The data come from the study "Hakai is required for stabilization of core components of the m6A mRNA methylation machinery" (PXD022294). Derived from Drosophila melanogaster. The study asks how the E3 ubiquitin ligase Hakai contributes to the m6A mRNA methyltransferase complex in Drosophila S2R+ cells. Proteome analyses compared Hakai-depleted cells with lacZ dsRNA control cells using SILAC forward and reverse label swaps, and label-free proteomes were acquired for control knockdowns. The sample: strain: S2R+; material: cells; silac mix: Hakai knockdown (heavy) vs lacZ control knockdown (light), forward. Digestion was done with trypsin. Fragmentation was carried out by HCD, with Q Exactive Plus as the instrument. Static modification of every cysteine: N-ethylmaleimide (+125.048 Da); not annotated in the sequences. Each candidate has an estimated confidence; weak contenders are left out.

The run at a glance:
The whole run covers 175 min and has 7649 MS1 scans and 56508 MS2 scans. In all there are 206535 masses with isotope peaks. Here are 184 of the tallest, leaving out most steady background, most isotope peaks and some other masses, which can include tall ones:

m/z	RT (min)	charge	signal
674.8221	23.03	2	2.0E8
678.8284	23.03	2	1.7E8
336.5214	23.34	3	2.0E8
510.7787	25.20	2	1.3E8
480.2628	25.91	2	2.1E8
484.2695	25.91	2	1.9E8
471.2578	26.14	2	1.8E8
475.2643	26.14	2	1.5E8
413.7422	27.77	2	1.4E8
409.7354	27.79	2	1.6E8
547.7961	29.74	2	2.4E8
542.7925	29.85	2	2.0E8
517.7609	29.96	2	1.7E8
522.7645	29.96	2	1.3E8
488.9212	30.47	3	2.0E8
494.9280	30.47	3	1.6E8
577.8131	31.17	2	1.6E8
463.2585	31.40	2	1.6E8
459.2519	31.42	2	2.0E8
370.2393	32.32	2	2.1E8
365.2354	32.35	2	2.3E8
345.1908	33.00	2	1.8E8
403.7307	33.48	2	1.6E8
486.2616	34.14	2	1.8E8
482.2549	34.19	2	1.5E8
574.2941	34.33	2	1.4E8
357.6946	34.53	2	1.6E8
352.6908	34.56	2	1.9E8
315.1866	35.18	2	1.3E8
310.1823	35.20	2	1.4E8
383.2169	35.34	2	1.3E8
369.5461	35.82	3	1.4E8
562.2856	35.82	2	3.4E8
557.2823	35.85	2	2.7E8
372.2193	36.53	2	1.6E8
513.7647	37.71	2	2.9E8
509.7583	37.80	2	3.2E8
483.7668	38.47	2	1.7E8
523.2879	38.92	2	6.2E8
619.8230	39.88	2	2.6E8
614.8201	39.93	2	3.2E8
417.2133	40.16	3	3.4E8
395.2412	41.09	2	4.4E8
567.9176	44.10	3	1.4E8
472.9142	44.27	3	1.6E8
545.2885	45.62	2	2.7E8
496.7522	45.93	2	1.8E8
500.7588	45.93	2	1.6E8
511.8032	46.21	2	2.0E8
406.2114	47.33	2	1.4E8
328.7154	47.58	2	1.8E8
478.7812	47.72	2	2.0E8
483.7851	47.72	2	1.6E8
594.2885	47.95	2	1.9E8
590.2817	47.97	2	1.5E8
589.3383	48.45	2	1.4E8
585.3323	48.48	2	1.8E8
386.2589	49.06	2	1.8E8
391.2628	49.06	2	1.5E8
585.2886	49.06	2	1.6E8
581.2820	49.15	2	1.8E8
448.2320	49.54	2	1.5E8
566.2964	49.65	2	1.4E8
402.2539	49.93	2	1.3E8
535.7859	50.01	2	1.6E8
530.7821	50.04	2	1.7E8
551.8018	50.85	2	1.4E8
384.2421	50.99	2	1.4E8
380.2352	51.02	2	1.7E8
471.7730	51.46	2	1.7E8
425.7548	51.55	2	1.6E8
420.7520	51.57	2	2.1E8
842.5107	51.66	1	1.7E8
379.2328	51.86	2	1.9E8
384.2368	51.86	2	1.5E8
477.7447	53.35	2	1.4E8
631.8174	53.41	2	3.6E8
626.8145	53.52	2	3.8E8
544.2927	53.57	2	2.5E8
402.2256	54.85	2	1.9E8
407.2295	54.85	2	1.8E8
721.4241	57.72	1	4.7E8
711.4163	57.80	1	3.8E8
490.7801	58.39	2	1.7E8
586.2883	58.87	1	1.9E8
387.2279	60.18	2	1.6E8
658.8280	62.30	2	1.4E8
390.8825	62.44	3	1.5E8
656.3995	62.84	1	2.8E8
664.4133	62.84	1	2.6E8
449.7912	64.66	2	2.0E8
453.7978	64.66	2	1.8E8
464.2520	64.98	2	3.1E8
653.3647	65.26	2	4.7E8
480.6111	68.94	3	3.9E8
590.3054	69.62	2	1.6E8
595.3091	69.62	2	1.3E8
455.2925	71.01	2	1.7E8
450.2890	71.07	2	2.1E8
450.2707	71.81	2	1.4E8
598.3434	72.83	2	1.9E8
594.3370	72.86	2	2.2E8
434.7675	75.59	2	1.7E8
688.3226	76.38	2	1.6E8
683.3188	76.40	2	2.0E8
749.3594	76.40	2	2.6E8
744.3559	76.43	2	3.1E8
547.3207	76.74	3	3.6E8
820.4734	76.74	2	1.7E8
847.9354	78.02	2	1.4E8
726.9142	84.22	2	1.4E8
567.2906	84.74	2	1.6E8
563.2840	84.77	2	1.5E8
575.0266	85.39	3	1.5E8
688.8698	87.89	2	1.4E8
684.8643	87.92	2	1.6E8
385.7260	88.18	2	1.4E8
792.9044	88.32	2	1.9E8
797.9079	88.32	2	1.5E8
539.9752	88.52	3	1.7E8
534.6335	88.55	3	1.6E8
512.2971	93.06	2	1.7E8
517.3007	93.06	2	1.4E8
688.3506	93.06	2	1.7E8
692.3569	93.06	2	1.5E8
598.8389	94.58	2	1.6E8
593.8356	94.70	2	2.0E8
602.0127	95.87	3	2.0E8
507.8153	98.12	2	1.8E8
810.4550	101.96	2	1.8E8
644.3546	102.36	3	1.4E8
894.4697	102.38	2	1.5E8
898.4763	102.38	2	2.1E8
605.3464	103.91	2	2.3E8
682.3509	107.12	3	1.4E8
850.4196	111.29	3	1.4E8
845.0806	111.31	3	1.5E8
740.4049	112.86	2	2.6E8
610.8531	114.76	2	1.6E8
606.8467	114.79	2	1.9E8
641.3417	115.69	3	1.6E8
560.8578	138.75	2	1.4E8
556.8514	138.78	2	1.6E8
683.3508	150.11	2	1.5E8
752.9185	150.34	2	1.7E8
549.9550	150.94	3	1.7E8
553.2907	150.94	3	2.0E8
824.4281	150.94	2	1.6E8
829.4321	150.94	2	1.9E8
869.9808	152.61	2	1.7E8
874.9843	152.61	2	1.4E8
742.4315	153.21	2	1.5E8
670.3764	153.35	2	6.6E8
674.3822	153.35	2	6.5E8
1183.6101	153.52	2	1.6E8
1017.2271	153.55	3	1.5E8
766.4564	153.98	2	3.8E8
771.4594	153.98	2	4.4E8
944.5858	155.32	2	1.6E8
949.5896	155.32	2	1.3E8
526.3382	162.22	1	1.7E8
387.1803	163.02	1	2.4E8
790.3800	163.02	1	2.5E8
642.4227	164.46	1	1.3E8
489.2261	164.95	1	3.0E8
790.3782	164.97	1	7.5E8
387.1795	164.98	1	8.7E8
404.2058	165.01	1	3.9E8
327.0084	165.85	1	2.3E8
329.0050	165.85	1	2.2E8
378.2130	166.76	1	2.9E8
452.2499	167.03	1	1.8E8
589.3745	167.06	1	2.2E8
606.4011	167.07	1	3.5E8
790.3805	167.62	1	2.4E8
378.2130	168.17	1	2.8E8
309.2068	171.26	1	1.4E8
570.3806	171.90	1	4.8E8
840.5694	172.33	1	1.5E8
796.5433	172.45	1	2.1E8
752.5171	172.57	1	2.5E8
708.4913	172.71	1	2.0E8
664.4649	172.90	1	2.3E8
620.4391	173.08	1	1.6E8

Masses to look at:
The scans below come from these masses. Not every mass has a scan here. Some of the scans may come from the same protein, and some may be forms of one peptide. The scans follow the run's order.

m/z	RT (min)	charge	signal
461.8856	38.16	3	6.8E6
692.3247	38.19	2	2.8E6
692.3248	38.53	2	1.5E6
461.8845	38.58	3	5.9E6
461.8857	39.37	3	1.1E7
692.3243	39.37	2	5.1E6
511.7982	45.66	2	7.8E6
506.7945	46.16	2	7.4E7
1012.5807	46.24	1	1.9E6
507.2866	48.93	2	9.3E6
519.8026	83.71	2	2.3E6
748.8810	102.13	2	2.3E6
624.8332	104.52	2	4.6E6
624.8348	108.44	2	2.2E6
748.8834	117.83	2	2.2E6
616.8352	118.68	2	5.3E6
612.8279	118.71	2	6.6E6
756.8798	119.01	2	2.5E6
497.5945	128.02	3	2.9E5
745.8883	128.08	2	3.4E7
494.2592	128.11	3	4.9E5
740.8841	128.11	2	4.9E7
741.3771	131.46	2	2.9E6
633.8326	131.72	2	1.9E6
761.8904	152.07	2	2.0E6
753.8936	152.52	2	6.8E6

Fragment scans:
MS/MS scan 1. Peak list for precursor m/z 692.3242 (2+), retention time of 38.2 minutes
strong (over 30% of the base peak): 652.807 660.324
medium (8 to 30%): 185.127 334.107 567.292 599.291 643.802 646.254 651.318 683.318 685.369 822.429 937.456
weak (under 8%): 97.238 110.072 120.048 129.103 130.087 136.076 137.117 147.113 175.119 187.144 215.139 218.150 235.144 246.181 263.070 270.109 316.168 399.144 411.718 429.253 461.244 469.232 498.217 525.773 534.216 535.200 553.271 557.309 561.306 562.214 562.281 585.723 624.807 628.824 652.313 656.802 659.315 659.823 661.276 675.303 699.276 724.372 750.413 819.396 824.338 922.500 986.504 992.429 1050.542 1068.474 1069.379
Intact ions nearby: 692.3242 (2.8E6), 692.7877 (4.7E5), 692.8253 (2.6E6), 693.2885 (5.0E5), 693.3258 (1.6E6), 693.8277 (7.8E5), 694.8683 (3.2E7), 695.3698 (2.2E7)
Fragment ions:
m/z 660.324: parent-CH4SO 2+
m/z 599.291: y9 2+
m/z 937.456: y7
m/z 822.429: y6
m/z 567.292: y9-CH4SO 2+
m/z 334.107: b3
m/z 685.369: y5
m/z 185.127: y1
m/z 683.318: parent-H2O 2+
m/z 110.072: imm H
m/z 316.168: y2
m/z 1050.542: y8
m/z 557.309: y4
m/z 429.253: y3
m/z 469.232: y7 2+
m/z 411.718: y6 2+
m/z 270.109: b3-CH4SO
m/z 624.807: y10-CH4SO 2+
m/z 562.214: b5
m/z 656.802: y10 2+
m/z 525.773: y8 2+
m/z 1068.474: b9
m/z 498.217: b5-CH4SO
m/z 699.276: b6
Proposed sequence: ADM(+15.99)IDHQQLMR(+10.01) (confidence 99%)

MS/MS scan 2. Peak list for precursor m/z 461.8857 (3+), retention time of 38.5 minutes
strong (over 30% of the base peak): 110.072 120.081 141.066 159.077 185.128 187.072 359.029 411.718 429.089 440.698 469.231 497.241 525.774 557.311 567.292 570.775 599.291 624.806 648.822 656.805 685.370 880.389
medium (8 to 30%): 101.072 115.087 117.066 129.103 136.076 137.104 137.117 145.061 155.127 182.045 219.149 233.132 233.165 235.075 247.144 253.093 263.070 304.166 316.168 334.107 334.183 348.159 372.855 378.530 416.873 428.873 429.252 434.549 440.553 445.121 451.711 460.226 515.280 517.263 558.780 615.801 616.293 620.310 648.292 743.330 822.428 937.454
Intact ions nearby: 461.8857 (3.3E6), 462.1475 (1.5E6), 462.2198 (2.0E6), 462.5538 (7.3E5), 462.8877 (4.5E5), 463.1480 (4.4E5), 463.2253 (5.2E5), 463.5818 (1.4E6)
The same neutral mass as scan 1, in a different charge state and at about the same time. The peaks in common include scan 1's y5, y6, y6 2+, y7, y7 2+, y8 2+, y9 2+ and y10 2+.
Fragment ions:
m/z 599.291: y9 2+
m/z 656.805: y10 2+
m/z 525.774: y8 2+
m/z 411.718: y6 2+
m/z 624.806: y10-CH4SO 2+
m/z 469.231: y7 2+
m/z 159.077: a2
m/z 185.128: y1
m/z 567.292: y9-CH4SO 2+
m/z 557.311: y4
m/z 685.370: y5
m/z 110.072: imm H
m/z 187.072: b2
m/z 429.252: y3
m/z 440.553: parent-CH4SO 3+
m/z 822.428: y6
m/z 334.107: b3
m/z 316.168: y2
m/z 937.454: y7
m/z 101.072: imm Q
m/z 517.263: y8-NH3 2+
m/z 648.292: y10-NH3 2+
m/z 460.226: y7-H2O 2+
Proposed sequence: ADM(+15.99)IDHQQLMR(+10.01) (confidence 99%)

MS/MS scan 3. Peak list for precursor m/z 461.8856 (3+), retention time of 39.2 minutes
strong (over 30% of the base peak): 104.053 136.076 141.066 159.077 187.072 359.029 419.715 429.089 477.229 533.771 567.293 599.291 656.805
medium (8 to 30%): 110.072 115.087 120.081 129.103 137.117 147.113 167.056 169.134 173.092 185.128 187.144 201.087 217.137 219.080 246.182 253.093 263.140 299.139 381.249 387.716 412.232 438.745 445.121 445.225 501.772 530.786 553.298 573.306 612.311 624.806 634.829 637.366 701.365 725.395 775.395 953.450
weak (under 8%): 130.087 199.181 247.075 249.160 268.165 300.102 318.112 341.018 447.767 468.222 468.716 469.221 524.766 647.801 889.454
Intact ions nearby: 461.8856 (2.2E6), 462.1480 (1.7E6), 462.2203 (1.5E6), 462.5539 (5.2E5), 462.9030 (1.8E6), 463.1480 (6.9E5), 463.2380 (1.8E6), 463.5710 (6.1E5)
Same precursor as scan 2. A modification may sit on another residue here, which would move the fragments between the two sites. Recurring here: that scan's b2, y1, y9 2+ and y10 2+.
Fragment ions:
m/z 599.291: y9 2+
m/z 477.229: y7 2+
m/z 104.053: imm M
m/z 533.771: y8 2+
m/z 159.077: a2
m/z 187.072: b2
m/z 656.805: y10 2+
m/z 567.293: y9-CH4SO 2+
m/z 419.715: y6 2+
m/z 624.806: y10-CH4SO 2+
m/z 701.365: y5
m/z 501.772: y8-CH4SO 2+
m/z 185.128: y1
m/z 387.716: y6-CH4SO 2+
m/z 110.072: imm H
m/z 573.306: y4
m/z 637.366: y5-CH4SO
m/z 953.450: y7
m/z 381.249: y3-CH4SO
m/z 524.766: y8-H2O 2+
m/z 647.801: y10-H2O 2+
m/z 889.454: y7-CH4SO
m/z 300.102: b3-H2O
m/z 469.221: y7-NH3 2+ isotope
m/z 468.222: y7-H2O 2+
m/z 468.716: y7-NH3 2+
m/z 268.165: y2-CH4SO
m/z 318.112: b3
Proposed sequence: ADMIDHQQLM(+15.99)R(+10.01) (confidence 99%)

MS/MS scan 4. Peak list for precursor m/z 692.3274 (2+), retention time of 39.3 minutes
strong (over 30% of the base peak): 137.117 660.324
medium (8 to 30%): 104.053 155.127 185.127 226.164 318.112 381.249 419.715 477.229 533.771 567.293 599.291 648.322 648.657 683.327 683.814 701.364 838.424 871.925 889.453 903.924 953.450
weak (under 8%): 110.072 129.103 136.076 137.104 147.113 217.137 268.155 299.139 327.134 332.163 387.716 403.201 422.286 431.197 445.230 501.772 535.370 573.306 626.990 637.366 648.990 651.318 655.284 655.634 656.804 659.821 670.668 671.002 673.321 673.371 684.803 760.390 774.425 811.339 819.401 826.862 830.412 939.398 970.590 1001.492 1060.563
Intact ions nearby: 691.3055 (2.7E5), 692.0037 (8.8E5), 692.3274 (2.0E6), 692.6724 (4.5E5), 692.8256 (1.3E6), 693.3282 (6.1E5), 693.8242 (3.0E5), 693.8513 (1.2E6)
Same neutral mass as scan 2, at another charge. A modification may sit on another residue here, which would move the fragments between the two sites. The peaks in common include that scan's y1, y9 2+ and y10 2+.
Fragment ions:
m/z 660.324: parent-CH4SO 2+
m/z 104.053: imm M
m/z 599.291: y9 2+
m/z 318.112: b3
m/z 185.127: y1
m/z 381.249: y3-CH4SO
m/z 419.715: y6 2+
m/z 953.450: y7
m/z 567.293: y9-CH4SO 2+
m/z 889.453: y7-CH4SO
m/z 701.364: y5
m/z 683.814: parent-NH3 2+
m/z 838.424: y6
m/z 533.771: y8 2+
m/z 477.229: y7 2+
m/z 774.425: y6-CH4SO
m/z 573.306: y4
m/z 637.366: y5-CH4SO
m/z 110.072: imm H
m/z 387.716: y6-CH4SO 2+
m/z 656.804: y10 2+
m/z 332.163: y2
m/z 811.339: b7
m/z 445.230: y7-CH4SO 2+
m/z 501.772: y8-CH4SO 2+
m/z 431.197: b4
m/z 403.201: a4
m/z 939.398: b8
Proposed sequence: ADMIDHQQLM(+15.99)R(+10.01) (confidence 99%)

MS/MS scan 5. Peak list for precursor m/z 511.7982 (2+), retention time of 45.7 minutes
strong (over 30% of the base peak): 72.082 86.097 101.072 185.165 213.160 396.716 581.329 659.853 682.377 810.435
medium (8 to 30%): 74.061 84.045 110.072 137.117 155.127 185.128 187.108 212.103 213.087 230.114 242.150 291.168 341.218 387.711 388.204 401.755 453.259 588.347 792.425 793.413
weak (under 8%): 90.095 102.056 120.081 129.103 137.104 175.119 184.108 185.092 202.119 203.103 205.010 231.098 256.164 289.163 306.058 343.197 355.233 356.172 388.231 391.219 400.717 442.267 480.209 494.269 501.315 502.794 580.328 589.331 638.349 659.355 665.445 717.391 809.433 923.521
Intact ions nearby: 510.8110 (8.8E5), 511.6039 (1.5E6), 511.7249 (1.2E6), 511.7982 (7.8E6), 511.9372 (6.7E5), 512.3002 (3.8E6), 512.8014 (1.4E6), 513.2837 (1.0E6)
Fragment ions:
m/z 185.165: a2
m/z 581.329: y5
m/z 810.435: y7
m/z 682.377: y6
m/z 86.097: imm L/I
m/z 213.160: b2
m/z 72.082: imm V
m/z 396.716: y7-H2O 2+
m/z 101.072: imm Q
m/z 291.168: y5 2+
m/z 341.218: b3
m/z 230.114: int. QT
m/z 792.425: y7-H2O
m/z 84.045: imm E-H2O
m/z 242.150: int. LQ
m/z 793.413: y7-NH3
m/z 74.061: imm T
m/z 453.259: y8-H2O 2+
m/z 212.103: int. QT-H2O
m/z 185.128: y1
m/z 502.794: parent-H2O 2+
m/z 256.164: y2
m/z 355.233: y3
m/z 343.197: int. LQT
m/z 202.119: int. QT-CO
m/z 442.267: b4
m/z 923.521: y8
m/z 102.056: imm E
Proposed sequence: VLQTPEVAR(+10.01) (confidence 99%)

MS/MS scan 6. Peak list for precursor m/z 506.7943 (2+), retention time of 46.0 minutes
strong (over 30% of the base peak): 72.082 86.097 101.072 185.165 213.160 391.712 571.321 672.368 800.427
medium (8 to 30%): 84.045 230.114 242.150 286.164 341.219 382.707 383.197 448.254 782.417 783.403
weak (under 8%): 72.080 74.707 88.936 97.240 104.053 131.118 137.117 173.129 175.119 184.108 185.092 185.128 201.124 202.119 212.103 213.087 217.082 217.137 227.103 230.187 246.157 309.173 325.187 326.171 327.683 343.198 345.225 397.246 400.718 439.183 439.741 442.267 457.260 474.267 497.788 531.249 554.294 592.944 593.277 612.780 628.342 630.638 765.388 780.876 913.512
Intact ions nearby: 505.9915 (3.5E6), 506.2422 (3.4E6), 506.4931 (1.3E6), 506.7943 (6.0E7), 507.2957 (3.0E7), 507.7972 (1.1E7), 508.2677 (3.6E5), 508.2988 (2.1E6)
Compared with scan 5, this peptide measures about 10.01 Da lighter. Recurring here: that scan's b2, b3 and b4. Shifted by that mass, divided by the ion's charge: scan 5's y1 to 175.119, y2 to 246.157, y3 to 345.225, y5 to 571.321, y5 2+ to 286.164.
Fragment ions:
m/z 185.165: a2
m/z 571.321: y5
m/z 800.427: y7
m/z 672.368: y6
m/z 213.160: b2
m/z 86.097: imm L/I
m/z 101.072: imm Q
m/z 391.712: y7-H2O 2+
m/z 72.082: imm V
m/z 286.164: y5 2+
m/z 782.417: y7-H2O
m/z 341.219: b3
m/z 230.114: int. QT
m/z 783.403: y7-NH3
m/z 242.150: int. LQ
m/z 448.254: y8-H2O 2+
m/z 84.045: imm E-H2O
m/z 246.157: y2
m/z 212.103: int. QT-H2O
m/z 442.267: b4
m/z 345.225: y3
m/z 497.788: parent-H2O 2+
m/z 913.512: y8
m/z 175.119: y1
m/z 202.119: int. QT-CO
m/z 400.718: y7 2+
m/z 343.198: int. LQT
m/z 474.267: y4
m/z 327.683: y6-H2O 2+
m/z 227.103: int. PE
m/z 457.260: y8 2+
m/z 326.171: int. PEV
m/z 554.294: y5-NH3
m/z 325.187: int. LQT-H2O
Proposed sequence: VLQTPEVAR (confidence 99%)

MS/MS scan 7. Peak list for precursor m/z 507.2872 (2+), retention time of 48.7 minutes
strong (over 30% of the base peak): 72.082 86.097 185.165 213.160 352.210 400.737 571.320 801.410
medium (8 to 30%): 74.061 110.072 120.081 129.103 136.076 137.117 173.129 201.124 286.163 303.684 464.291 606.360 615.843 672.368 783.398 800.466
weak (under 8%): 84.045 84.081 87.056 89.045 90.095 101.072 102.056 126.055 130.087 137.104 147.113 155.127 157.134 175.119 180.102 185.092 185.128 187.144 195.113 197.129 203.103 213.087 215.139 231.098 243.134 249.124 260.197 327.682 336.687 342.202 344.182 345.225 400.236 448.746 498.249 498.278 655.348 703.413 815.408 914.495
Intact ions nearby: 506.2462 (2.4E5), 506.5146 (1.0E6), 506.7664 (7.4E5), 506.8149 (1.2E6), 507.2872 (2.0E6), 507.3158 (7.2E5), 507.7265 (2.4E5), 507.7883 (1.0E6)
Relative to scan 6, the neutral mass is about 0.99 Da heavier. Shared peaks include scan 6's b2, y1, y3, y5, y5 2+ and y6. Shifted by that mass: scan 6's b3 to 342.202, y7 to 801.410, y8 to 914.495.
Fragment ions:
m/z 185.165: a2
m/z 86.097: imm L/I
m/z 801.410: y7
m/z 213.160: b2
m/z 72.082: imm V
m/z 571.320: y5
m/z 672.368: y6
m/z 286.163: y5 2+
m/z 74.061: imm T
m/z 783.398: y7-H2O
m/z 102.056: imm E
m/z 175.119: y1
m/z 448.746: y8-H2O 2+
m/z 914.495: y8
m/z 243.134: int. LQ(+0.98)
m/z 84.045: imm E-H2O
m/z 342.202: b3
m/z 213.087: int. Q(+0.98)T-H2O
m/z 203.103: int. Q(+0.98)T-CO
m/z 231.098: int. Q(+0.98)T
m/z 215.139: int. LQ(+0.98)-CO
m/z 336.687: y6 2+
m/z 655.348: y6-NH3
m/z 344.182: int. LQ(+0.98)T
m/z 345.225: y3
m/z 327.682: y6-H2O 2+
m/z 498.278: parent-H2O 2+
Proposed sequence: VLQ(+0.98)TPEVAR (confidence 99%)

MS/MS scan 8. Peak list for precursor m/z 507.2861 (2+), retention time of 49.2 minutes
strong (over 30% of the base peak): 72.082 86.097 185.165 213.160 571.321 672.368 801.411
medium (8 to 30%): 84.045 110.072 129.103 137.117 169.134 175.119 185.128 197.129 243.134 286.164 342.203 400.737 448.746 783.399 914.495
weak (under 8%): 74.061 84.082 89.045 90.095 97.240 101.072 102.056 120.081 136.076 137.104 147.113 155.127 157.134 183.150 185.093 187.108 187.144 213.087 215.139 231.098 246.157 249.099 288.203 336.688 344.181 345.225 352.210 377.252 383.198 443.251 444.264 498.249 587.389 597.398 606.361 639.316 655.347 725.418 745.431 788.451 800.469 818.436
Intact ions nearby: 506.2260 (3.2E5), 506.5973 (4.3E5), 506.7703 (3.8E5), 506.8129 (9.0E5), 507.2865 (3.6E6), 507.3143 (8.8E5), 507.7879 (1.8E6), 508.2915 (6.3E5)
The same precursor as scan 7 and at about the same time. The peaks in common include that scan's y1, y3, y5, y5 2+, y6, y6 2+, y7 and y8.
Fragment ions:
m/z 185.165: a2
m/z 801.411: y7
m/z 86.097: imm L/I
m/z 213.160: b2
m/z 72.082: imm V
m/z 571.321: y5
m/z 672.368: y6
m/z 286.164: y5 2+
m/z 175.119: y1
m/z 783.399: y7-H2O
m/z 914.495: y8
m/z 342.203: b3
m/z 84.045: imm E-H2O
m/z 448.746: y8-H2O 2+
m/z 243.134: int. LQ(+0.98)
m/z 345.225: y3
m/z 102.056: imm E
m/z 655.347: y6-NH3
m/z 231.098: int. Q(+0.98)T
m/z 213.087: int. Q(+0.98)T-H2O
m/z 74.061: imm T
m/z 215.139: int. LQ(+0.98)-CO
m/z 336.688: y6 2+
m/z 443.251: b4
m/z 246.157: y2
m/z 344.181: int. LQ(+0.98)T
Proposed sequence: VLQ(+0.98)TPEVAR (confidence 99%)

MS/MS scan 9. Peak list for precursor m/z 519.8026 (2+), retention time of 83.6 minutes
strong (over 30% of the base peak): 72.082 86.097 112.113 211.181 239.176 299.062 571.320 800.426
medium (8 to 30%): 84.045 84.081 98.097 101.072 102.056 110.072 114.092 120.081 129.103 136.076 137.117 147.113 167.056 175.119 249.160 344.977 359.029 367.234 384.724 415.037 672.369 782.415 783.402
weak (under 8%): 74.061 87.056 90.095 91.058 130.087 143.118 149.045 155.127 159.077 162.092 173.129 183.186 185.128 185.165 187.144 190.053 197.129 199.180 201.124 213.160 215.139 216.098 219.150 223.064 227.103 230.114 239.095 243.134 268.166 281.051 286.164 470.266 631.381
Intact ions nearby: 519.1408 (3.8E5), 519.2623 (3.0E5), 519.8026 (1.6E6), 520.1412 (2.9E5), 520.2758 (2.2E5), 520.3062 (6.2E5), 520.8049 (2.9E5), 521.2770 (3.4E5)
Fragment ions:
m/z 86.097: imm L/I
m/z 211.181: a2
m/z 800.426: y7
m/z 239.176: b2
m/z 72.082: imm V
m/z 571.320: y5
m/z 672.369: y6
m/z 101.072: imm Q
m/z 367.234: b3
m/z 84.045: imm E-H2O
m/z 783.402: y7-NH3
m/z 175.119: y1
m/z 782.415: y7-H2O
m/z 98.097: a1
m/z 102.056: imm E
m/z 74.061: imm T
m/z 230.114: int. QT
m/z 286.164: y5 2+
m/z 227.103: int. PE
Proposed sequence: (+26.02)-VLQTPEVAR (confidence 50%); else something unlisted (confidence 50%)

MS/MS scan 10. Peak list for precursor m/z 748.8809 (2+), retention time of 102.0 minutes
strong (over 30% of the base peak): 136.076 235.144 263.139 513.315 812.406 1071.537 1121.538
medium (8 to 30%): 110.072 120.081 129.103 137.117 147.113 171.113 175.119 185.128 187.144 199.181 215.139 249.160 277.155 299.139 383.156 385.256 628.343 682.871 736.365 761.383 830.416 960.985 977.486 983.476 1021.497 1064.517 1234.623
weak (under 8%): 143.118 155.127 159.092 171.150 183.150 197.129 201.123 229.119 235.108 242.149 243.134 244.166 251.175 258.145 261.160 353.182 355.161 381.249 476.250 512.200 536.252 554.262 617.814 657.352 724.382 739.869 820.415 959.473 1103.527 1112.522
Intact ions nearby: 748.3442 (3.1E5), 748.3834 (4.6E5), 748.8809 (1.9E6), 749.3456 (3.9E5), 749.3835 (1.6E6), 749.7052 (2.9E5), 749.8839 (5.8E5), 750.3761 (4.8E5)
Fragment ions:
m/z 812.406: y6-H2O
m/z 136.076: imm Y
m/z 263.139: b2
m/z 235.144: a2
m/z 1121.538: y9
m/z 513.315: y4
m/z 1234.623: y10
m/z 120.081: imm F
m/z 830.416: y6
m/z 385.256: y3
m/z 175.119: y1
m/z 249.160: int. YI-CO
m/z 1064.517: y8
m/z 171.113: int. IG
m/z 977.486: y7
m/z 628.343: y5
m/z 277.155: int. YI
m/z 739.869: parent-H2O 2+
m/z 143.118: int. IG-CO
m/z 617.814: y10 2+
m/z 159.092: imm W
m/z 1103.527: y9-H2O
m/z 258.145: int. IGS
m/z 235.108: int. SF
m/z 959.473: y7-H2O
Proposed sequence: VYIGSFW(+15.99)DQPLR (confidence 90%)

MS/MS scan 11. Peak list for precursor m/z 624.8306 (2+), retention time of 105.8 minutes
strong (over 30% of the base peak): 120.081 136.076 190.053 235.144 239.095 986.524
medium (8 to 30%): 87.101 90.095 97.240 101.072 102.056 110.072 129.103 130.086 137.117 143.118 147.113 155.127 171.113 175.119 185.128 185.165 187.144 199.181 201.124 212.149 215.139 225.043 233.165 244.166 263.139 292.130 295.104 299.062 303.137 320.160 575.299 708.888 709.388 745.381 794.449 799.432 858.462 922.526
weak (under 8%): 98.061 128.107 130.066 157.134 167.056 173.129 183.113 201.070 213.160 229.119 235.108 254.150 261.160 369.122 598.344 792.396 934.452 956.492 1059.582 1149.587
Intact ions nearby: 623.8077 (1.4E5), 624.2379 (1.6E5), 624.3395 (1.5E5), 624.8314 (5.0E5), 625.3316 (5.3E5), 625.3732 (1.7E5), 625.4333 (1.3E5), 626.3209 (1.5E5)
Fragment ions:
m/z 136.076: imm Y
m/z 235.144: a2
m/z 986.524: y9
m/z 137.117: y1-H2O
m/z 263.139: b2
m/z 922.526: y9-CH4SO
m/z 155.127: y1
m/z 320.160: b3
m/z 212.149: y2
m/z 745.381: y6
m/z 575.299: y10 2+
m/z 858.462: y7
m/z 292.130: int. YGA
m/z 598.344: y5
m/z 1149.587: y10
Proposed sequence: VYGALM(+15.99)WSLGK(+8.01) (confidence 98%)

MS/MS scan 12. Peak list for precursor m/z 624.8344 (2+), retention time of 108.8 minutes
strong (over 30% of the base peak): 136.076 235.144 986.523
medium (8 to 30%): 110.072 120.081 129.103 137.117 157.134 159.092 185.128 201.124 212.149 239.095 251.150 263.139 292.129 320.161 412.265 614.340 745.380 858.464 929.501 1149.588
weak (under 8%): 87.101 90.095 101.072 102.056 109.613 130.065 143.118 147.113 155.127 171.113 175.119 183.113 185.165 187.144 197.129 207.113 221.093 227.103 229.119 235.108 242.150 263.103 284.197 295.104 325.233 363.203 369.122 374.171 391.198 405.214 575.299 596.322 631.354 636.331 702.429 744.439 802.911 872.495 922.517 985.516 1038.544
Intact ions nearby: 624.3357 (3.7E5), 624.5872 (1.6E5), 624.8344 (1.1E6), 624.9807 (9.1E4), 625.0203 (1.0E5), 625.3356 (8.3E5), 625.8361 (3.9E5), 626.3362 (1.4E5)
The same precursor as scan 11, but 3 min later. A modification may sit on another residue here, which would move the fragments between the two sites. The peaks in common include scan 11's b3, y1, y2, y6, y7, y9, y10 and y10 2+.
Fragment ions:
m/z 136.076: imm Y
m/z 235.144: a2
m/z 986.523: y9
m/z 263.139: b2
m/z 745.380: y6
m/z 858.464: y7
m/z 320.161: b3
m/z 185.128: int. AL
m/z 1149.588: y10
m/z 157.134: int. AL-CO
m/z 412.265: y4
m/z 614.340: y5
m/z 212.149: y2
m/z 929.501: y8
m/z 292.129: int. YGA
m/z 137.117: y1-H2O
m/z 159.092: imm W
m/z 201.124: int. SL
m/z 242.150: int. GAL
m/z 221.093: int. YG
m/z 155.127: y1
m/z 391.198: b4
m/z 143.118: int. LG-CO
m/z 575.299: y10 2+
m/z 171.113: int. LG
m/z 405.214: int. YGAL
m/z 183.113: int. SL-H2O
m/z 363.203: a4
m/z 325.233: y3
Proposed sequence: VYGALMW(+15.99)SLGK(+8.01) (confidence 95%)

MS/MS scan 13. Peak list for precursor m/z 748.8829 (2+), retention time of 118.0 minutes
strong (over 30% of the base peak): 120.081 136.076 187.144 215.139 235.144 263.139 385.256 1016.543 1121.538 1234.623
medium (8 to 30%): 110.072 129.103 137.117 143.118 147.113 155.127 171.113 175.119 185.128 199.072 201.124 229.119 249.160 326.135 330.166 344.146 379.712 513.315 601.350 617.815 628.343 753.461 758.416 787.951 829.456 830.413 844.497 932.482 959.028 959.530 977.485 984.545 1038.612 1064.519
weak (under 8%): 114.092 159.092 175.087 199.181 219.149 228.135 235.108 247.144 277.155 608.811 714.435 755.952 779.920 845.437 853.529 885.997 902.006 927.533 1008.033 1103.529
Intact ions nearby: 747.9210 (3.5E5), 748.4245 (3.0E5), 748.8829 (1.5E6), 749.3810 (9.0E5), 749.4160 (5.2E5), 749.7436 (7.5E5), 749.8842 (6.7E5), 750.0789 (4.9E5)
Same precursor as scan 10, but 16 min later. Shared peaks include scan 10's y4, y5, y6, y7, y8, y9, y10 and y10 2+.
Fragment ions:
m/z 1121.538: y9
m/z 263.139: b2
m/z 235.144: a2
m/z 136.076: imm Y
m/z 1234.623: y10
m/z 120.081: imm F
m/z 385.256: y3
m/z 1064.519: y8
m/z 977.485: y7
m/z 175.119: y1
m/z 513.315: y4
m/z 830.413: y6
m/z 617.815: y10 2+
m/z 628.343: y5
m/z 249.160: int. YI-CO
m/z 171.113: int. IG
m/z 143.118: int. IG-CO
m/z 277.155: int. YI
m/z 235.108: int. SF
m/z 608.811: y10-H2O 2+
m/z 159.092: imm W
m/z 1103.529: y9-H2O
Proposed sequence: VYIGSFW(+15.99)DQPLR (confidence 90%)

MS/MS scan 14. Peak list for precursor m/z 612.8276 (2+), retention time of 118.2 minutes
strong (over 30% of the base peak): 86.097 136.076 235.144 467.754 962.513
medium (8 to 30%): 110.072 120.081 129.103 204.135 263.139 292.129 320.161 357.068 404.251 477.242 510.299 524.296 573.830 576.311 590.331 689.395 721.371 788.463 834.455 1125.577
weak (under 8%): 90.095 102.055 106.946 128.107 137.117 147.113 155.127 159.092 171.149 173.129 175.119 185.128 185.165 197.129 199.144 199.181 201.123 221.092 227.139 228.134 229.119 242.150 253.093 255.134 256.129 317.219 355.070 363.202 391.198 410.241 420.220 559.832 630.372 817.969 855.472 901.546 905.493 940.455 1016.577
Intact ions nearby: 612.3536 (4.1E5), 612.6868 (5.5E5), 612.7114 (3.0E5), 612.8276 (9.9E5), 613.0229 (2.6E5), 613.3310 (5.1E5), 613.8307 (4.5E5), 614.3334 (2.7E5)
Compared with scan 11, this peptide measures about 24.01 Da lighter. The peaks in common include that scan's b2 and b3. Moved by the same mass: that scan's y6 to 721.371, y7 to 834.455, y9 to 962.513, y10 to 1125.577.
Fragment ions:
m/z 235.144: a2
m/z 136.076: imm Y
m/z 962.513: y9
m/z 86.097: imm L/I
m/z 263.139: b2
m/z 721.371: y6
m/z 320.161: b3
m/z 834.455: y7
m/z 129.103: y1-H2O
m/z 590.331: y5
m/z 1125.577: y10
m/z 404.251: y4
m/z 292.129: int. YGA
m/z 204.135: y2
m/z 905.493: y8
m/z 147.113: y1
m/z 173.129: int. SL-CO
m/z 221.092: int. YG
m/z 317.219: y3
m/z 363.202: a4
m/z 159.092: imm W
m/z 201.123: int. SL
m/z 391.198: b4
m/z 242.150: int. GAL
m/z 185.128: int. AL
Proposed sequence: VYGALMWSLGK (confidence 99%)

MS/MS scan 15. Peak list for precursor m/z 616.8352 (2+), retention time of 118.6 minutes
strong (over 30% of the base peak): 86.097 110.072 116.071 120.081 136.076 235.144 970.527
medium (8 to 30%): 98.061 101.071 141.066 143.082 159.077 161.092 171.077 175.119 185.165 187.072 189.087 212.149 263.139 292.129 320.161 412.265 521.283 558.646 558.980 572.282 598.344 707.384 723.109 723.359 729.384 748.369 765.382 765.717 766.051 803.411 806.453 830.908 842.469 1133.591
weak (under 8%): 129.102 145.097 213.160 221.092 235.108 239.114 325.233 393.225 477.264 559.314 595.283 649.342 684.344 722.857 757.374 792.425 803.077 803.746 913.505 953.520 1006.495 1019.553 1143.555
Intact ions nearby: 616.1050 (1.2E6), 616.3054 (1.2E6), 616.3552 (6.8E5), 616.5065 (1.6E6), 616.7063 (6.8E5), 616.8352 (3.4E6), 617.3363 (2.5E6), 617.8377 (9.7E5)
Relative to scan 14, this peptide measures about 8.02 Da heavier. Shared peaks include that scan's b2 and b3. Moved by the same mass: scan 14's y2 to 212.149, y3 to 325.233, y4 to 412.265, y5 to 598.344, y6 to 729.384.
Fragment ions:
m/z 235.144: a2
m/z 136.076: imm Y
m/z 970.527: y9
m/z 86.097: imm L/I
m/z 263.139: b2
m/z 320.161: b3
m/z 842.469: y7
m/z 729.384: y6
m/z 598.344: y5
m/z 412.265: y4
m/z 1133.591: y10
m/z 212.149: y2
m/z 292.129: int. YGA
m/z 913.505: y8
m/z 221.092: int. YG
m/z 325.233: y3
Proposed sequence: VYGALMWSLGK(+8.01) (confidence 99%)

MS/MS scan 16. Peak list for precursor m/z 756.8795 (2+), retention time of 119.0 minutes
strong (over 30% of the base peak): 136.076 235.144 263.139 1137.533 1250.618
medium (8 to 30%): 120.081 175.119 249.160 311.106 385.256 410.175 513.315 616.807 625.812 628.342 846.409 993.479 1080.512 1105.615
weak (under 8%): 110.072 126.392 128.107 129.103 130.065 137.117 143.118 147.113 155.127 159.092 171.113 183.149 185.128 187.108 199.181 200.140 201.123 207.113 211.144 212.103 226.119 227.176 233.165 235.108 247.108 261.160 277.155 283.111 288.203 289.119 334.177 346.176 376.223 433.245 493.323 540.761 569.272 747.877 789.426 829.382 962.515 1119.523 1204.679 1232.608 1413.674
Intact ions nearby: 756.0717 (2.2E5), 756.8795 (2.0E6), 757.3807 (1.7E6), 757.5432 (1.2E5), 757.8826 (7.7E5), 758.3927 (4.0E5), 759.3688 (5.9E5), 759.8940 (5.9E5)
Against scan 13, the neutral mass is about 15.99 Da heavier. Recurring here: scan 13's b2, y1, y3, y4 and y5. Moved by the same mass: scan 13's y6 to 846.409, y7 to 993.479, y8 to 1080.512, y9 to 1137.533, y10 to 1250.618.
Fragment ions:
m/z 1137.533: y9
m/z 263.139: b2
m/z 235.144: a2
m/z 136.076: imm Y
m/z 1250.618: y10
m/z 385.256: y3
m/z 120.081: imm F
m/z 1080.512: y8
m/z 513.315: y4
m/z 625.812: y10 2+
m/z 993.479: y7
m/z 175.119: y1
m/z 249.160: int. YI-CO
m/z 846.409: y6
m/z 628.342: y5
m/z 616.807: y10-H2O 2+
m/z 171.113: int. IG
m/z 376.223: b3
m/z 277.155: int. YI
m/z 540.761: y8 2+
m/z 143.118: int. IG-CO
m/z 159.092: imm W
m/z 433.245: b4
m/z 829.382: y6-NH3
m/z 334.177: int. YIG
m/z 288.203: y2
m/z 1232.608: y10-H2O
m/z 1119.523: y9-H2O
m/z 211.144: int. PL
m/z 226.119: int. QP
m/z 183.149: int. PL-CO
m/z 747.877: parent-H2O 2+
m/z 235.108: int. SF
m/z 1413.674: y11
m/z 207.113: int. SF-CO
m/z 569.272: y9 2+
Proposed sequence: VYIGSFW(+31.99)DQPLR (confidence 90%)

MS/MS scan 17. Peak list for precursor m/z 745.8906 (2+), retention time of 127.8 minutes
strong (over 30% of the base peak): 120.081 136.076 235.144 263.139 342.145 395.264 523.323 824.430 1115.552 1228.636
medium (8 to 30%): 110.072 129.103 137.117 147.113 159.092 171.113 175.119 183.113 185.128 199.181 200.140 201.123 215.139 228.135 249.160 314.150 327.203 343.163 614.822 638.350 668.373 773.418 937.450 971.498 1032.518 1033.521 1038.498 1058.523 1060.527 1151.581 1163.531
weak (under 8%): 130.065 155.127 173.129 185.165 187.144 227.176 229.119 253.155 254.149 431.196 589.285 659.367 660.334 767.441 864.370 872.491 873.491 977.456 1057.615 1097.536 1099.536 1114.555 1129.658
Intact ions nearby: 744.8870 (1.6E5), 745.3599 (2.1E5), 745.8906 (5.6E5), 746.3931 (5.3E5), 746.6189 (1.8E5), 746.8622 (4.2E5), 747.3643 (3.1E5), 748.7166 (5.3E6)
Compared with scan 10, the neutral mass is about 5.98 Da lighter. The peaks in common include scan 10's b2. Moved by the same mass: that scan's y6 to 824.430, y7 to 971.498, y8 to 1058.523, y9 to 1115.552, y10 to 1228.636.
Fragment ions:
m/z 263.139: b2
m/z 1115.552: y9
m/z 235.144: a2
m/z 136.076: imm Y
m/z 1228.636: y10
m/z 120.081: imm F
m/z 824.430: y6
m/z 523.323: y4
m/z 395.264: y3
m/z 185.128: y1
m/z 971.498: y7
m/z 638.350: y5
m/z 1058.523: y8
m/z 159.092: imm W
m/z 614.822: y10 2+
m/z 171.113: int. IG
m/z 1097.536: y9-H2O
Proposed sequence: VYIGSFWDQPLR(+10.01) (confidence 99%)

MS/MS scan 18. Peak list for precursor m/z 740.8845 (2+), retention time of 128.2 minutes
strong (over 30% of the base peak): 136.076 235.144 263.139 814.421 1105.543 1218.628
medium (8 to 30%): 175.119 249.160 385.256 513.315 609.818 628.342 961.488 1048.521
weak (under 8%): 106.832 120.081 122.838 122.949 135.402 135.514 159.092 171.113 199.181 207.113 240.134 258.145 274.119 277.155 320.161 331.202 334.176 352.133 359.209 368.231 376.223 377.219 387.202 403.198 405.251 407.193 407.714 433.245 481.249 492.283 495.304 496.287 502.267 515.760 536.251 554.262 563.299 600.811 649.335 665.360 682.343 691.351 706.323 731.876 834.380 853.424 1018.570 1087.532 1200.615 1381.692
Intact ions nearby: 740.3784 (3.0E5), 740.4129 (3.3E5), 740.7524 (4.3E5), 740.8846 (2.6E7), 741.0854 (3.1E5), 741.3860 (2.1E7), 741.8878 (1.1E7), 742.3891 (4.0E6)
Against scan 17, this peptide measures about 10.01 Da lighter. The peaks in common include that scan's b2. Moved by the same mass: that scan's y1 to 175.119, y3 to 385.256, y4 to 513.315, y5 to 628.342, y6 to 814.421.
Fragment ions:
m/z 1105.543: y9
m/z 263.139: b2
m/z 235.144: a2
m/z 1218.628: y10
m/z 136.076: imm Y
m/z 814.421: y6
m/z 513.315: y4
m/z 385.256: y3
m/z 1048.521: y8
m/z 961.488: y7
m/z 628.342: y5
m/z 609.818: y10 2+
m/z 249.160: int. YI-CO
m/z 175.119: y1
m/z 277.155: int. YI
m/z 1087.532: y9-H2O
m/z 258.145: int. IGS
m/z 376.223: b3
m/z 171.113: int. IG
m/z 600.811: y10-H2O 2+
m/z 120.081: imm F
m/z 433.245: b4
m/z 334.176: int. YIG
m/z 1200.615: y10-H2O
m/z 1381.692: y11
m/z 515.760: y8-H2O 2+
m/z 496.287: y4-NH3
m/z 691.351: y11 2+
m/z 159.092: imm W
m/z 682.343: y11-H2O 2+
m/z 731.876: parent-H2O 2+
m/z 495.304: y4-H2O
m/z 405.251: a4
m/z 502.267: b5-H2O
m/z 407.714: y6 2+
m/z 240.134: int. IGS-H2O
m/z 853.424: b7
m/z 368.231: y3-NH3
m/z 481.249: y7 2+
m/z 649.335: b6-H2O
Proposed sequence: VYIGSFWDQPLR (confidence 99%)

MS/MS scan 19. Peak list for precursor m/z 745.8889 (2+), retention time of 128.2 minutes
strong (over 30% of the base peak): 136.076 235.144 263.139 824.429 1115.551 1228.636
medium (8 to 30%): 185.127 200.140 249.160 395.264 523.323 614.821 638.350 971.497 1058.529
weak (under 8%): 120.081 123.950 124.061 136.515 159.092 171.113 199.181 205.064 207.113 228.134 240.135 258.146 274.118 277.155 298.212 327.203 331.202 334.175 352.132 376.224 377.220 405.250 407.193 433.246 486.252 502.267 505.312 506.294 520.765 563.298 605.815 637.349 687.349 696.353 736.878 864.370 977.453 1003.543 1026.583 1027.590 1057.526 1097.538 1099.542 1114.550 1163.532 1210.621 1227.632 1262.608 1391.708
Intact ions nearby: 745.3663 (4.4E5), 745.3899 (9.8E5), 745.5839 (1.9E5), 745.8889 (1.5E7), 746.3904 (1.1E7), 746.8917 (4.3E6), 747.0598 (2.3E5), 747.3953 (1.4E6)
Same precursor as scan 17 and at about the same time. Recurring here: that scan's y4, y5, y6, y7, y8, y9, y10 and y10 2+.
Fragment ions:
m/z 1115.551: y9
m/z 263.139: b2
m/z 235.144: a2
m/z 1228.636: y10
m/z 136.076: imm Y
m/z 824.429: y6
m/z 523.323: y4
m/z 395.264: y3
m/z 971.497: y7
m/z 1058.529: y8
m/z 638.350: y5
m/z 614.821: y10 2+
m/z 249.160: int. YI-CO
m/z 185.127: y1
m/z 171.113: int. IG
m/z 376.224: b3
m/z 277.155: int. YI
m/z 120.081: imm F
m/z 605.815: y10-H2O 2+
m/z 1097.538: y9-H2O
m/z 258.146: int. IGS
m/z 334.175: int. YIG
m/z 520.765: y8-H2O 2+
m/z 433.246: b4
m/z 159.092: imm W
m/z 1210.621: y10-H2O
m/z 1391.708: y11
m/z 506.294: y4-NH3
m/z 736.878: parent-H2O 2+
m/z 505.312: y4-H2O
m/z 696.353: y11 2+
m/z 502.267: b5-H2O
m/z 687.349: y11-H2O 2+
m/z 298.212: y2
m/z 486.252: y7 2+
m/z 405.250: a4
m/z 240.135: int. IGS-H2O
Proposed sequence: VYIGSFWDQPLR(+10.01) (confidence 99%)

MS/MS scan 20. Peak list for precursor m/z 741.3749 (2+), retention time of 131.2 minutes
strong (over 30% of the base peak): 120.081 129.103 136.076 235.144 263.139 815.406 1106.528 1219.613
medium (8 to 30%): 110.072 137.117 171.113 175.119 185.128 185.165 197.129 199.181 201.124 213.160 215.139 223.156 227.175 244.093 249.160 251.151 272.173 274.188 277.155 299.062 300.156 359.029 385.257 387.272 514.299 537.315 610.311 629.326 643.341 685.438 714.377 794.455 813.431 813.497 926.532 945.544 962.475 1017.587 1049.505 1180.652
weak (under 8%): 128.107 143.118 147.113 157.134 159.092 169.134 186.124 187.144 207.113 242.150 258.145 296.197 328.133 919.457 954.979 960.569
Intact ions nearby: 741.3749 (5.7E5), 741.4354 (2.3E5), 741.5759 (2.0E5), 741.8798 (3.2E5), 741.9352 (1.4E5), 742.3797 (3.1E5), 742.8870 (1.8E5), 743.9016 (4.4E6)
Relative to scan 18, this peptide measures about 0.98 Da heavier. Recurring here: that scan's b2, y1 and y3. Shifted by that mass: scan 18's y4 to 514.299, y5 to 629.326, y6 to 815.406, y7 to 962.475, y8 to 1049.505.
Fragment ions:
m/z 1106.528: y9
m/z 263.139: b2
m/z 235.144: a2
m/z 136.076: imm Y
m/z 120.081: imm F
m/z 1219.613: y10
m/z 815.406: y6
m/z 385.257: y3
m/z 175.119: y1
m/z 514.299: y4
m/z 1049.505: y8
m/z 962.475: y7
m/z 171.113: int. IG
m/z 629.326: y5
m/z 249.160: int. YI-CO
m/z 277.155: int. YI
m/z 610.311: y10 2+
m/z 143.118: int. IG-CO
m/z 258.145: int. IGS
m/z 159.092: imm W
Proposed sequence: VYIGSFWDQ(+0.98)PLR (confidence 99%)

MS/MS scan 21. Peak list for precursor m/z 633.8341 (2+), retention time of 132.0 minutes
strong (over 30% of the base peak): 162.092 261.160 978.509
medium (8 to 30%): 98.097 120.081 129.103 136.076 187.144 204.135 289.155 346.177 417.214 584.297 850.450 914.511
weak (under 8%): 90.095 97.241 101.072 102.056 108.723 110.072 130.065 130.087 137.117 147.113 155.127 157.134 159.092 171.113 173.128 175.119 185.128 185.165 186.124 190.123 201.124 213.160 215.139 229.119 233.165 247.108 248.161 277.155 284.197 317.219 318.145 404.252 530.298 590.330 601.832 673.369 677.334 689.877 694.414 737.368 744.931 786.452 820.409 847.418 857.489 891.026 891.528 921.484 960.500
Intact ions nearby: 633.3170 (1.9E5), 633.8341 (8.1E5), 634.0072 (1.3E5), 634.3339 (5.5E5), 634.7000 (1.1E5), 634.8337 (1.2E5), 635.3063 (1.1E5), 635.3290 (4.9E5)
Relative to scan 14, this peptide measures about 42.01 Da heavier. The peaks in common include that scan's y1, y2, y3, y4 and y5.
Fragment ions:
m/z 261.160: a2
m/z 978.509: y9
m/z 914.511: y9-CH4SO
m/z 289.155: b2
m/z 346.177: b3
m/z 136.076: imm Y
m/z 417.214: b4
m/z 204.135: y2
m/z 129.103: y1-H2O
m/z 850.450: y7
m/z 98.097: a1
m/z 590.330: y5
m/z 737.368: y6
m/z 185.128: int. AL
m/z 201.124: int. SL
m/z 921.484: y8
m/z 404.252: y4
m/z 147.113: y1
m/z 960.500: y9-H2O
m/z 786.452: y7-CH4SO
m/z 317.219: y3
m/z 530.298: b5
m/z 130.087: y1-NH3
m/z 159.092: imm W
m/z 173.128: int. SL-CO
m/z 677.334: b6
m/z 186.124: y2-H2O
m/z 673.369: y6-CH4SO
m/z 857.489: y8-CH4SO
m/z 157.134: int. AL-CO
m/z 601.832: parent-CH4SO 2+
m/z 171.113: int. LG
Proposed sequence: (+26.02)-VYGALM(+15.99)WSLGK (confidence 50%); else something unlisted (confidence 50%)

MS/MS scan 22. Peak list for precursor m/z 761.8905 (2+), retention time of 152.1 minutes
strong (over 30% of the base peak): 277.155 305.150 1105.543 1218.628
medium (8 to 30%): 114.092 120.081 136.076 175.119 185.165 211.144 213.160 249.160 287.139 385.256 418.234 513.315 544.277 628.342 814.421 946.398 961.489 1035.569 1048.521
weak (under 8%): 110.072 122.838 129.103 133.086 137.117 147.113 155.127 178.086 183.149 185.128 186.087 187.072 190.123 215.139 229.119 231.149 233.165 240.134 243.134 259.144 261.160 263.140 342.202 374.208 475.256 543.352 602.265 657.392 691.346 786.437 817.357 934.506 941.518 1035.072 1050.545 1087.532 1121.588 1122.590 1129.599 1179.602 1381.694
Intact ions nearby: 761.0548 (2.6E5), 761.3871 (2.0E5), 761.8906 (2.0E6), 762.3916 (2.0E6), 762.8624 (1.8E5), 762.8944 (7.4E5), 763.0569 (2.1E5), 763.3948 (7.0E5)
Compared with scan 18, this peptide measures about 42.01 Da heavier. Shared peaks include that scan's y5, y6, y7, y8, y9, y10, y11 and y11 2+. Shifted by that mass: scan 18's b2 to 305.150, b3 to 418.234, b4 to 475.256.
Fragment ions:
m/z 277.155: a2
m/z 305.150: b2
m/z 1105.543: y9
m/z 1218.628: y10
m/z 114.092: a1
m/z 814.421: y6
m/z 513.315: y4
m/z 385.256: y3
m/z 136.076: imm Y
m/z 120.081: imm F
m/z 1048.521: y8
m/z 961.489: y7
m/z 628.342: y5
m/z 287.139: b2-H2O
m/z 418.234: b3
m/z 175.119: y1
m/z 211.144: int. PL
m/z 544.277: b5-H2O
m/z 475.256: b4
m/z 183.149: int. PL-CO
m/z 691.346: y11 2+
m/z 1087.532: y9-H2O
m/z 1381.694: y11
Proposed sequence: (+42.01)-VYIGSFWDQPLR (confidence 75%); else something unlisted (confidence 25%)

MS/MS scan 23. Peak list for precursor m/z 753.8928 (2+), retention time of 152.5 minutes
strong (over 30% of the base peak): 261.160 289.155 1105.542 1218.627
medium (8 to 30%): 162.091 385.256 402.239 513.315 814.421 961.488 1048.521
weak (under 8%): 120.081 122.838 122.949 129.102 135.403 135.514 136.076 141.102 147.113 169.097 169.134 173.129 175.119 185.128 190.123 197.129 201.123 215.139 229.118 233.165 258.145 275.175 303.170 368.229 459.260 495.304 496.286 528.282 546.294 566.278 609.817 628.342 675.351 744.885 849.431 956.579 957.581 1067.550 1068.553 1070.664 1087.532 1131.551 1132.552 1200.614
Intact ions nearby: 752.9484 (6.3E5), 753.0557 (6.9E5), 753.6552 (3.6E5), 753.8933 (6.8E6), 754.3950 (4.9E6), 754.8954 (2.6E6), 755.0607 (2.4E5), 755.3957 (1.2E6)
Against scan 18, the neutral mass is about 26.02 Da heavier. Recurring here: scan 18's y4, y5, y6, y7, y8, y9, y10 and y10 2+. Moved by the same mass: that scan's b2 to 289.155, b3 to 402.239, b4 to 459.260.
Fragment ions:
m/z 261.160: a2
m/z 289.155: b2
m/z 1105.542: y9
m/z 1218.627: y10
m/z 513.315: y4
m/z 814.421: y6
m/z 1048.521: y8
m/z 385.256: y3
m/z 961.488: y7
m/z 402.239: b3
m/z 459.260: b4
m/z 628.342: y5
m/z 528.282: b5-H2O
m/z 175.119: y1
m/z 120.081: imm F
m/z 136.076: imm Y
m/z 1087.532: y9-H2O
m/z 1200.614: y10-H2O
m/z 546.294: b5
m/z 675.351: b6-H2O
m/z 496.286: y4-NH3
m/z 609.817: y10 2+
m/z 368.229: y3-NH3
m/z 495.304: y4-H2O
m/z 258.145: int. IGS
m/z 744.885: parent-H2O 2+
Proposed sequence: (+26.02)-VYIGSFWDQPLR (confidence 75%); else something unlisted (confidence 25%)

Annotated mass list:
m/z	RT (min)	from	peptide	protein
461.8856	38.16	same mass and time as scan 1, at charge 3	ADM(+15.99)IDHQQLMR(+10.01)	Past1
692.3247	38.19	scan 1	ADM(+15.99)IDHQQLMR(+10.01)	Past1
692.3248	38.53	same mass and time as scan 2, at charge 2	ADM(+15.99)IDHQQLMR(+10.01)	Past1
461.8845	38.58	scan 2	ADM(+15.99)IDHQQLMR(+10.01)	Past1
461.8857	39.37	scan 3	ADMIDHQQLM(+15.99)R(+10.01)	Past1
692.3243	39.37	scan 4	ADMIDHQQLM(+15.99)R(+10.01)	Past1
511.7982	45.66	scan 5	VLQTPEVAR(+10.01)	Past1
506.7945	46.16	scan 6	VLQTPEVAR	Past1
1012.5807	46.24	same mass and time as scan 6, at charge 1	VLQTPEVAR	Past1
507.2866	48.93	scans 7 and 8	VLQ(+0.98)TPEVAR	Past1
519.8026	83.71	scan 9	(+26.02)-VLQTPEVAR (only a guess)	Past1, if the peptide is right
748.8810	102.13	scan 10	VYIGSFW(+15.99)DQPLR	Past1
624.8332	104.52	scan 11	VYGALM(+15.99)WSLGK(+8.01)	Past1
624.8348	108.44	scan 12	VYGALMW(+15.99)SLGK(+8.01)	Past1
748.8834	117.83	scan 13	VYIGSFW(+15.99)DQPLR	Past1
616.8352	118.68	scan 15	VYGALMWSLGK(+8.01)	Past1
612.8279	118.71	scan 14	VYGALMWSLGK	Past1
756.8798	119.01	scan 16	VYIGSFW(+31.99)DQPLR	Past1
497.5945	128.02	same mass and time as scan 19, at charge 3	VYIGSFWDQPLR(+10.01)	Past1
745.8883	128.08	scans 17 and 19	VYIGSFWDQPLR(+10.01)	Past1
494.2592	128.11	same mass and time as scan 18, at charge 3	VYIGSFWDQPLR	Past1
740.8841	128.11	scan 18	VYIGSFWDQPLR	Past1
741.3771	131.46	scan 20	VYIGSFWDQ(+0.98)PLR	Past1
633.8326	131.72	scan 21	(+26.02)-VYGALM(+15.99)WSLGK (uncertain)	Past1, if the peptide is right
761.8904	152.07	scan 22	(+42.01)-VYIGSFWDQPLR (uncertain)	Past1, if the peptide is right
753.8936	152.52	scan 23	(+26.02)-VYIGSFWDQPLR (uncertain)	Past1, if the peptide is right

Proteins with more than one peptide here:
- Scans 1, 2, 3, 4, 5, 6, 7, 8, 10, 11, 12, 13, 14, 15, 16, 17, 18, 19 and 20: 4 peptides of AT21416p (Past1, Q8T8W3). These scans cover residues 224-266 of its 540 residues. Scans 9, 21, 22 and 23 may belong here too.